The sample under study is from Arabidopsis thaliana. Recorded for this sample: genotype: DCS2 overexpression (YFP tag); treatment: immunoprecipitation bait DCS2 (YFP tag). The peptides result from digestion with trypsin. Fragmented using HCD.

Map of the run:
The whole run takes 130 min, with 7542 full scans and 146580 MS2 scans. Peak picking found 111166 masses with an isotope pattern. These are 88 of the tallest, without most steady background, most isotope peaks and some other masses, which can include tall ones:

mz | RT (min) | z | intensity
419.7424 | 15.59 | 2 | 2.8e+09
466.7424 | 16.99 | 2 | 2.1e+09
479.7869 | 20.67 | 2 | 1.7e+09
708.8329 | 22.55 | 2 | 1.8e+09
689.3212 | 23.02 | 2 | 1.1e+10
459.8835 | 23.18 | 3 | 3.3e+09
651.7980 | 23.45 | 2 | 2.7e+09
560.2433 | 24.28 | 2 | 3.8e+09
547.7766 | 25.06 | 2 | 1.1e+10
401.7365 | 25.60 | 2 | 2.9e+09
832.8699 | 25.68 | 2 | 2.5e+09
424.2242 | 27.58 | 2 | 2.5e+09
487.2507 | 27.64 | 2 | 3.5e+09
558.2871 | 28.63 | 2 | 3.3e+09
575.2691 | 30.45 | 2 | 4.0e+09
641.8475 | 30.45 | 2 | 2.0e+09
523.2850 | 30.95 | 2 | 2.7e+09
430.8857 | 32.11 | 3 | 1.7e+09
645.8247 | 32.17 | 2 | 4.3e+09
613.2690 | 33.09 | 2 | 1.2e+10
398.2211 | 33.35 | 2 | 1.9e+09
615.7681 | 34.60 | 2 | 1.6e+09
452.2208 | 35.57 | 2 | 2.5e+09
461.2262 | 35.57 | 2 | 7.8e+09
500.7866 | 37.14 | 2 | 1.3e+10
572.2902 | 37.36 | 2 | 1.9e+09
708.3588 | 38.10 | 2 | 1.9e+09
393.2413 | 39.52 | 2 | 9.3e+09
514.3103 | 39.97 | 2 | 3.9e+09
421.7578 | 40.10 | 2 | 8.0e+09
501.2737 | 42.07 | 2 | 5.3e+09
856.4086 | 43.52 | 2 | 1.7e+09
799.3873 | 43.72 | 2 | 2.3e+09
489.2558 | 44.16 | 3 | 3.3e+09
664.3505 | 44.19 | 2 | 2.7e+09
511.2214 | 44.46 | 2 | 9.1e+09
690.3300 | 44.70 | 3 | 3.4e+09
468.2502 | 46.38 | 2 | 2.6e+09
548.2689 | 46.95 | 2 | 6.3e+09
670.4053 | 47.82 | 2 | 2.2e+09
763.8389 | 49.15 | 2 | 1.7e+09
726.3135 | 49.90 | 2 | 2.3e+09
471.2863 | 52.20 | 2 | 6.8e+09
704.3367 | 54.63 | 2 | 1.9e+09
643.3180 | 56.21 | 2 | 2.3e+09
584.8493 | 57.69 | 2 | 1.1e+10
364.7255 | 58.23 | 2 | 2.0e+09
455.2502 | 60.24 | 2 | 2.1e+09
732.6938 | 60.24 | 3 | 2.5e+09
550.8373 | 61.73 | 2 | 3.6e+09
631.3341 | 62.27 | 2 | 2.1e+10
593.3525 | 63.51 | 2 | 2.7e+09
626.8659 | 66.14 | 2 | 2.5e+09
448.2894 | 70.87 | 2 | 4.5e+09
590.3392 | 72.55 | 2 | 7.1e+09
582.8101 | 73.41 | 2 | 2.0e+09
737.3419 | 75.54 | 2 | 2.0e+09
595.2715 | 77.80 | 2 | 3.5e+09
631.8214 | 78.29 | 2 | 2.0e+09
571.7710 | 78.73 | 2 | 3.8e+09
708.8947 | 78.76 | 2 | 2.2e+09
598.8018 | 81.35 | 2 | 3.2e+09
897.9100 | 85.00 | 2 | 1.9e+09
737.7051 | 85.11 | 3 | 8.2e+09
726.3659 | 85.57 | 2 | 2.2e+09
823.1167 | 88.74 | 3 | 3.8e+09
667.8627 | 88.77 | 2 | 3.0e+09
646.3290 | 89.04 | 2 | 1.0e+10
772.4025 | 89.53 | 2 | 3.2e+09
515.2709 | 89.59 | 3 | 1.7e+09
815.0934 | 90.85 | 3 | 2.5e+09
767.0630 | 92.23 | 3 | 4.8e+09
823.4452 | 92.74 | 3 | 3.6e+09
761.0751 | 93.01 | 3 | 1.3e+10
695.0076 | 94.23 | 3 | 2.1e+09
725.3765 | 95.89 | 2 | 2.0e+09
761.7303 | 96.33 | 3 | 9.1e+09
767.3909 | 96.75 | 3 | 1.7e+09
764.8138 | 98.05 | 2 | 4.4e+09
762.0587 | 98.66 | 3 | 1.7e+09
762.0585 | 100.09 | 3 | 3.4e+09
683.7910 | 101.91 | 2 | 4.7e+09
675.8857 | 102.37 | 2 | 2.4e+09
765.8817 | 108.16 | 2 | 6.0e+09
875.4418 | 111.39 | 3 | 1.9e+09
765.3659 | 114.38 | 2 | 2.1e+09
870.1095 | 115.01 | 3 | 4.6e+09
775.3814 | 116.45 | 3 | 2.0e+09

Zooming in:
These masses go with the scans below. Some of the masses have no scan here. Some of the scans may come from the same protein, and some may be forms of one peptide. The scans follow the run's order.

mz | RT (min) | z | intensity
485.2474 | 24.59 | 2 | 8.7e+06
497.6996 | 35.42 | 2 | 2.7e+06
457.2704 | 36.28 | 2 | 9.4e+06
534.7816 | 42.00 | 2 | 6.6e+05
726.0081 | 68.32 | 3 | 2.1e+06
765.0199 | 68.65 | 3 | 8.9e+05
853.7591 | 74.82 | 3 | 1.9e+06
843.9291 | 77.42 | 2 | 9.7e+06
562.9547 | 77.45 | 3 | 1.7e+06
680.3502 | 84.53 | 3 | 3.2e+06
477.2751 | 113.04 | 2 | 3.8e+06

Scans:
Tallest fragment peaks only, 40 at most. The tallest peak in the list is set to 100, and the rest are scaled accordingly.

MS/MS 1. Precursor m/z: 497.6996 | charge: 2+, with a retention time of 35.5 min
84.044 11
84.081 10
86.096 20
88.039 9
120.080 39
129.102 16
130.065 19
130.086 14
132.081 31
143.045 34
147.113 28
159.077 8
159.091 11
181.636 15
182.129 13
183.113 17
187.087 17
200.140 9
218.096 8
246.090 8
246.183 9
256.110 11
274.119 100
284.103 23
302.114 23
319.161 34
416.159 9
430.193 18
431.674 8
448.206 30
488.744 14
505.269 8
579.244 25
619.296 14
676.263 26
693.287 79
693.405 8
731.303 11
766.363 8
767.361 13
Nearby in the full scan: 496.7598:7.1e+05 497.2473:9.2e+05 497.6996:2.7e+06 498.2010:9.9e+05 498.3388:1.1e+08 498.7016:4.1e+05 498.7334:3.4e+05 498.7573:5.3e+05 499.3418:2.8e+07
Match: DWNMEGDK (confidence 0.99)
Protein: Non-lysosomal glucosylceramidase (C24_LOCUS17486, A0A5S9XRL0)
Ions assigned: 147.113 y1; 319.161 y3; 448.206 y4; 579.244 y5; 693.287 y6; 302.114 b2; 416.159 b3; 129.102 y1-18; 130.086 y1-17; 430.193 y4-18; 676.263 y6-17; 431.674 y7-17^2; 284.103 b2-18; 88.039 a1; 274.119 a2; 218.096 internal NM-28; 246.090 internal NM; 84.044 imm(E-18); 84.081 imm(K-17); 159.091 imm(W)

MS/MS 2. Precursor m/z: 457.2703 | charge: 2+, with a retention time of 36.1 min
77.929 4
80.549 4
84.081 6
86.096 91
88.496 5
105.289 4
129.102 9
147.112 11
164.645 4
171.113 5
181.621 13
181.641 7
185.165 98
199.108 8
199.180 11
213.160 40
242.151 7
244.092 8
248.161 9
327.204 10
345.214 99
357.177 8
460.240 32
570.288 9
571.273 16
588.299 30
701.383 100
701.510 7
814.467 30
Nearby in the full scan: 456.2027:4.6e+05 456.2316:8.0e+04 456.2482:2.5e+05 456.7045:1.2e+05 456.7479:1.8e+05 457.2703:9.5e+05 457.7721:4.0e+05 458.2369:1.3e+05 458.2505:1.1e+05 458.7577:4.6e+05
Match: VLIQDPTK (confidence 0.99)
Protein: Non-lysosomal glucosylceramidase (C24_LOCUS17486, A0A5S9XRL0)
Ions assigned: 147.112 y1; 248.161 y2; 345.214 y3; 460.240 y4; 588.299 y5; 701.383 y6; 814.467 y7; 213.160 b2; 129.102 y1-18; 327.204 y3-18; 570.288 y5-18; 571.273 y5-17; 185.165 a2; 171.113 internal PT-28; 199.108 internal PT; 242.151 internal IQ; 244.092 internal QD; 357.177 internal IQD; 84.081 imm(K-17); 86.096 imm(L/I)

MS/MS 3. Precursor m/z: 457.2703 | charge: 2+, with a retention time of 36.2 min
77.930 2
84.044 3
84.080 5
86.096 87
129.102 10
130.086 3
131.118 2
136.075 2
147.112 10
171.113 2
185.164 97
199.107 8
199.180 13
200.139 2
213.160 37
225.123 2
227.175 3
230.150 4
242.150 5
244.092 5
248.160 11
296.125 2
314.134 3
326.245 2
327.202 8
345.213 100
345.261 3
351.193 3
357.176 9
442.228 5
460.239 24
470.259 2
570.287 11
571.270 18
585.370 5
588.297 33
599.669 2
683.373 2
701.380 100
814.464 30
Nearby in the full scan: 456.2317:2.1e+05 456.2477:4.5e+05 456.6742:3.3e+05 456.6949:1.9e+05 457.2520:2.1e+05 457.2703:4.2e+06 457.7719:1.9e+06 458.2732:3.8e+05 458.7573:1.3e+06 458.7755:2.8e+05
Same precursor as scan 2 and at about the same time. Recurring here: scan 2's b2, y1, y2, y3, y4, y5, y6 and y7.
Match: VLIQDPTK (confidence 0.99)
Protein: Non-lysosomal glucosylceramidase (C24_LOCUS17486, A0A5S9XRL0)
Ions assigned: 147.112 y1; 248.160 y2; 345.213 y3; 460.239 y4; 588.297 y5; 701.380 y6; 351.193 y6^2; 814.464 y7; 213.160 b2; 326.245 b3; 129.102 y1-18; 130.086 y1-17; 230.150 y2-18; 327.202 y3-18; 442.228 y4-18; 570.287 y5-18; 571.270 y5-17; 683.373 y6-18; 185.164 a2; 171.113 internal PT-28; 199.107 internal PT; 199.180 internal LI-28; 227.175 internal LI; 242.150 internal IQ; 244.092 internal QD; 296.125 internal DPT-18; 314.134 internal DPT; 357.176 internal IQD; 470.259 internal LIQD; 84.044 imm(Q-17); 84.080 imm(K-17); 86.096 imm(L/I)

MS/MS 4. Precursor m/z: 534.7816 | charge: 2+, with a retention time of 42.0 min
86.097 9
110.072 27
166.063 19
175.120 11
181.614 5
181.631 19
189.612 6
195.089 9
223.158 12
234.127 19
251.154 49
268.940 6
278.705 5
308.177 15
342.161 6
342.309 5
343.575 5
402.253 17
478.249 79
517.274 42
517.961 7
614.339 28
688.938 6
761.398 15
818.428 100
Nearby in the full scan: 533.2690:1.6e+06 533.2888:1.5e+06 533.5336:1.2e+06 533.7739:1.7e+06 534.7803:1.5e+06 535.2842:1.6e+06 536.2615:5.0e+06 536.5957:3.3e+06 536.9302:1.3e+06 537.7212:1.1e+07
Match: LHGFPDNIR (confidence 0.99)
Protein: Protein STRICTOSIDINE SYNTHASE-LIKE 3 (SSL3, Q8VWF6)
Ions assigned: 175.120 y1; 402.253 y3; 517.274 y4; 614.339 y5; 761.398 y6; 818.428 y7; 478.249 y8^2; 251.154 b2; 308.177 b3; 223.158 a2; 195.089 internal HG; 342.161 internal HGF; 86.097 imm(L/I); 110.072 imm(H)

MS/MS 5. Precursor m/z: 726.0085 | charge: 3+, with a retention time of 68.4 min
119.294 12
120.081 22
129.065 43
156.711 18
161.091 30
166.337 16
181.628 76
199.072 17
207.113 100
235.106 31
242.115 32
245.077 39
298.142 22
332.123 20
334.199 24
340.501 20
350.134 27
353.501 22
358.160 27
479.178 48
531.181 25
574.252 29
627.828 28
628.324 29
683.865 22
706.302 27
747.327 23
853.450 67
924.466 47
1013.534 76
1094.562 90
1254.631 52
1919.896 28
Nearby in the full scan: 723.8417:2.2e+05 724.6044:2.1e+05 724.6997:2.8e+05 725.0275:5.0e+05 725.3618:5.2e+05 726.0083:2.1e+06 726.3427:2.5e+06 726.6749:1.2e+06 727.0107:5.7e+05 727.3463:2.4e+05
Match: SFDELNSEPGSPSRPGTSIGAA (confidence 0.90)
Protein: Non-lysosomal glucosylceramidase (C24_LOCUS17486, A0A5S9XRL0)
Ions assigned: 161.091 y2; 1013.534 y11; 1254.631 y14; 627.828 y14^2; 235.106 b2; 350.134 b3; 479.178 b4; 706.302 b6; 332.123 b3-18; 574.252 b5-18; 207.113 a2; 129.065 internal GA; 245.077 internal DE; 358.160 internal DEL; 120.081 imm(F)

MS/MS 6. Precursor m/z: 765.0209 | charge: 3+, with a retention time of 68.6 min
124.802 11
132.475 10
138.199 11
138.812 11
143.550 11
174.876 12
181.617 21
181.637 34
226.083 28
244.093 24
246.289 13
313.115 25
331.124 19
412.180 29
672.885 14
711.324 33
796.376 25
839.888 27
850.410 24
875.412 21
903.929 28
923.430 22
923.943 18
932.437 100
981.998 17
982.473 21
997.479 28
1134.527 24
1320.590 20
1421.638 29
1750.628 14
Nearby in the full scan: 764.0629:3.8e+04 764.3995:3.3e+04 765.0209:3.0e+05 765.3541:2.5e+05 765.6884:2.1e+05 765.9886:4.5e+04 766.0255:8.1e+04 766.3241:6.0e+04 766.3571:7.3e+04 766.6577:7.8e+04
Match: ENSVGGASGLTGEHFNSTIMER (confidence 0.99)
Protein: Non-lysosomal glucosylceramidase (C24_LOCUS17486, A0A5S9XRL0)
Ions assigned: 850.410 y7; 997.479 y8; 1134.527 y9; 1320.590 y11; 1421.638 y12; 711.324 y12^2; 796.376 y14^2; 839.888 y15^2; 875.412 y16^2; 903.929 y17^2; 932.437 y18^2; 244.093 b2; 331.124 b3; 923.430 y18-18^2; 226.083 b2-18; 313.115 b3-18; 412.180 b4-18

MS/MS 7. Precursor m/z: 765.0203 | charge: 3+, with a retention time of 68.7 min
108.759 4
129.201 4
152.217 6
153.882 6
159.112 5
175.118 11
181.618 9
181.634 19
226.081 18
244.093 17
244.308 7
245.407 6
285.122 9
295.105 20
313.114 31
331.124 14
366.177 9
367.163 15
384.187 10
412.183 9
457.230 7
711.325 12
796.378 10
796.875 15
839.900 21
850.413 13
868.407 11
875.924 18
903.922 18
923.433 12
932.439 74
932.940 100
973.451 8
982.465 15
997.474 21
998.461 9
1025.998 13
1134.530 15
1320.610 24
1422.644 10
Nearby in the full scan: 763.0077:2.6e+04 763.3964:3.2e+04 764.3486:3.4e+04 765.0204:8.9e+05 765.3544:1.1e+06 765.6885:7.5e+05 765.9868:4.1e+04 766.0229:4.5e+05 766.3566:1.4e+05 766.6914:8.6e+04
Same precursor as scan 6 and at about the same time. Recurring here: that scan's y8, y9, y11, y12^2, y14^2, y15^2, y17^2 and y18^2.
Match: ENSVGGASGLTGEHFNSTIMER (confidence 0.99)
Protein: Non-lysosomal glucosylceramidase (C24_LOCUS17486, A0A5S9XRL0)
Ions assigned: 175.118 y1; 850.413 y7; 997.474 y8; 1134.530 y9; 1320.610 y11; 711.325 y12^2; 796.378 y14^2; 839.900 y15^2; 903.922 y17^2; 932.439 y18^2; 244.093 b2; 331.124 b3; 973.451 b11; 923.433 y18-18^2; 226.081 b2-18; 313.114 b3-18; 412.183 b4-18; 796.875 y14^2 M+1; 932.940 y18^2 M+1

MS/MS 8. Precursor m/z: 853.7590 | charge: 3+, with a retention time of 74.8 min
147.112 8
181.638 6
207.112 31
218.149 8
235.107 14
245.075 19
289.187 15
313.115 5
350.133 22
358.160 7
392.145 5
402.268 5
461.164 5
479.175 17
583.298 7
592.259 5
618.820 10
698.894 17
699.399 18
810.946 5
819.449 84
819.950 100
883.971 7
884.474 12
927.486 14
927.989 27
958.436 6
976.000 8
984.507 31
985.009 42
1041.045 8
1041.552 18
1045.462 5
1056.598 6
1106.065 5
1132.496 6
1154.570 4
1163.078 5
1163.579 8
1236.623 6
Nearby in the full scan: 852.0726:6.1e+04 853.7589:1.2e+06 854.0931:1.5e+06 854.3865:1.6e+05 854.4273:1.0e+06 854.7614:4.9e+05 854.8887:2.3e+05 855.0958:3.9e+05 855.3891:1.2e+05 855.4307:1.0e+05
Against scan 5, the neutral mass is about 383.25 Da heavier. Recurring here: scan 5's b2, b3 and b4. Shifted by that mass, divided by the ion's charge: that scan's y14^2 to 819.449 (y18^2 here).
Match: SFDELNSEPGSPSRPGTSIGAAIAAK (confidence 0.99)
Protein: Non-lysosomal glucosylceramidase (C24_LOCUS17486, A0A5S9XRL0)
Ions assigned: 147.112 y1; 218.149 y2; 289.187 y3; 402.268 y4; 1056.598 y12; 698.894 y15^2; 819.449 y18^2; 883.971 y19^2; 927.486 y20^2; 984.507 y21^2; 1041.045 y22^2; 1163.078 y24^2; 1236.623 y25^2; 235.107 b2; 350.133 b3; 479.175 b4; 592.259 b5; 976.000 y21-17^2; 1154.570 y24-17^2; 461.164 b4-18; 207.112 a2; 245.075 internal DE; 358.160 internal DEL; 392.145 internal FDE; 699.399 y15^2 M+1; 819.950 y18^2 M+1; 884.474 y19^2 M+1; 927.989 y20^2 M+1; 985.009 y21^2 M+1; 1041.552 y22^2 M+1; 1163.579 y24^2 M+1

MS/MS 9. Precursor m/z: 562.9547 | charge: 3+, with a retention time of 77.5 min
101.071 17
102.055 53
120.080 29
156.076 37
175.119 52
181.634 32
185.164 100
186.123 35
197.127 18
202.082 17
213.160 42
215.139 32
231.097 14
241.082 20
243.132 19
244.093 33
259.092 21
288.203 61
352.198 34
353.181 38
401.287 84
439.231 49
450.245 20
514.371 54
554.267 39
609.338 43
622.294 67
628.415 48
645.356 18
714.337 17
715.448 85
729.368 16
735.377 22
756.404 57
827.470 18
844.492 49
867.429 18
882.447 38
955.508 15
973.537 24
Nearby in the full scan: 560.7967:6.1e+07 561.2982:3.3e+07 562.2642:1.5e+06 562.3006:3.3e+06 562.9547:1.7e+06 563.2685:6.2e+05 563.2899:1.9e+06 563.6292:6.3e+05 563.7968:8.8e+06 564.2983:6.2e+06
Match: LVAGDEEEESNLLLR (confidence 0.99)
Protein: Non-lysosomal glucosylceramidase (C24_LOCUS17486, A0A5S9XRL0)
Ions assigned: 175.119 y1; 288.203 y2; 401.287 y3; 514.371 y4; 628.415 y5; 715.448 y6; 844.492 y7; 973.537 y8; 213.160 b2; 714.337 b7; 827.470 y7-17; 185.164 a2; 202.082 internal SN; 231.097 internal EE-28; 241.082 internal EE-18; 244.093 internal AGD; 259.092 internal EE; 102.055 imm(E)

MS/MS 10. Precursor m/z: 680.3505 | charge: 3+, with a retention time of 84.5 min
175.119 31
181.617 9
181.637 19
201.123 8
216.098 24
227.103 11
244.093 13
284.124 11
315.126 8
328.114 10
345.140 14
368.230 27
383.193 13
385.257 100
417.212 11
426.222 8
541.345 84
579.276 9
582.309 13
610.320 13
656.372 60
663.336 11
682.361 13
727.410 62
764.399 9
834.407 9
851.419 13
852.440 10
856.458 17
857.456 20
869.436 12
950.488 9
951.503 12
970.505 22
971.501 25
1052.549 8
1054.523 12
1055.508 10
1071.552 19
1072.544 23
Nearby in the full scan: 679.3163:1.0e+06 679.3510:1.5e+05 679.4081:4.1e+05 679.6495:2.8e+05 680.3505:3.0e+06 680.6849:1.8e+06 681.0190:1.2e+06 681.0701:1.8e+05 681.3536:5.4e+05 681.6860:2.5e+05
Match: VGPEGGLATSVTNEADGVPLR (confidence 0.99)
Protein: Protein STRICTOSIDINE SYNTHASE-LIKE 3 (SSL3, Q8VWF6)
Ions assigned: 175.119 y1; 385.257 y3; 541.345 y5; 656.372 y6; 727.410 y7; 856.458 y8; 970.505 y9; 1071.552 y10; 383.193 b4; 610.320 b7; 869.436 b10; 368.230 y3-17; 1054.523 y10-17; 764.399 b9-18; 851.419 b10-18; 950.488 b11-18; 201.123 internal VT; 216.098 internal TN; 227.103 internal PE; 244.093 internal NE; 284.124 internal GPE; 345.140 internal TNE; 971.501 y9 M+1

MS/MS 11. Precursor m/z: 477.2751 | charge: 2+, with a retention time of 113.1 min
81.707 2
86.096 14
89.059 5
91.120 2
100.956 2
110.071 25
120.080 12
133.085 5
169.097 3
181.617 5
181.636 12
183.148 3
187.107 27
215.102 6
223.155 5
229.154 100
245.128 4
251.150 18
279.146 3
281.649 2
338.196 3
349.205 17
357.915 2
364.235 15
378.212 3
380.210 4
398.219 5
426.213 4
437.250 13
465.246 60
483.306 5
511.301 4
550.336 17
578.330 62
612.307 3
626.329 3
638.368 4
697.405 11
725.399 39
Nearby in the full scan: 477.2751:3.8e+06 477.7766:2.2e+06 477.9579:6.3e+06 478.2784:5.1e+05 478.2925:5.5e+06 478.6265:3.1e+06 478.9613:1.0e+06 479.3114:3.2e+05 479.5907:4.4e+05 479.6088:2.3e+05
Match: DVLHLFPL (confidence 0.90)
Protein: Non-lysosomal glucosylceramidase (C24_LOCUS17486, A0A5S9XRL0)
Ions assigned: 229.154 y2; 215.102 b2; 465.246 b4; 578.330 b5; 725.399 b6; 187.107 a2; 437.250 a4; 550.336 a5; 697.405 a6; 223.155 internal LH-28; 245.128 internal FP; 251.150 internal LH; 364.235 internal LHL; 398.219 internal HLF; 511.301 internal LHLF; 86.096 imm(L/I); 110.071 imm(H); 120.080 imm(F)

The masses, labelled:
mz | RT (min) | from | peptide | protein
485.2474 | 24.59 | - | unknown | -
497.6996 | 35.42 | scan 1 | DWNMEGDK | Non-lysosomal glucosylceramidase (A0A5S9XRL0)
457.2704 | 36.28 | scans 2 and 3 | VLIQDPTK | Non-lysosomal glucosylceramidase (A0A5S9XRL0)
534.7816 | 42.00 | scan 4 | LHGFPDNIR | SSL3
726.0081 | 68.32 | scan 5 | SFDELNSEPGSPSRPGTSIGAA | Non-lysosomal glucosylceramidase (A0A5S9XRL0)
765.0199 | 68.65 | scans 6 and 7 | ENSVGGASGLTGEHFNSTIMER | Non-lysosomal glucosylceramidase (A0A5S9XRL0)
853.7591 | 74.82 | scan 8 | SFDELNSEPGSPSRPGTSIGAAIAAK | Non-lysosomal glucosylceramidase (A0A5S9XRL0)
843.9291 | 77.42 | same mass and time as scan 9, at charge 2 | LVAGDEEEESNLLLR | Non-lysosomal glucosylceramidase (A0A5S9XRL0)
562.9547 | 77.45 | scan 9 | LVAGDEEEESNLLLR | Non-lysosomal glucosylceramidase (A0A5S9XRL0)
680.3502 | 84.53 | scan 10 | VGPEGGLATSVTNEADGVPLR | SSL3
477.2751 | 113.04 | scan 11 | DVLHLFPL | Non-lysosomal glucosylceramidase (A0A5S9XRL0)

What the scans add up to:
- Scans 1, 2, 3, 5, 6, 7, 8, 9 and 11: 7 peptides of Non-lysosomal glucosylceramidase (C24_LOCUS17486, A0A5S9XRL0). These scans cover residues 46-53, 162-169, 236-257, 320-345, 538-545 and 870-884 of its 922 residues.
- Scans 4 and 10: 2 peptides of Protein STRICTOSIDINE SYNTHASE-LIKE 3 (SSL3, Q8VWF6). These scans cover residues 156-176 and 277-285 of its 390 residues.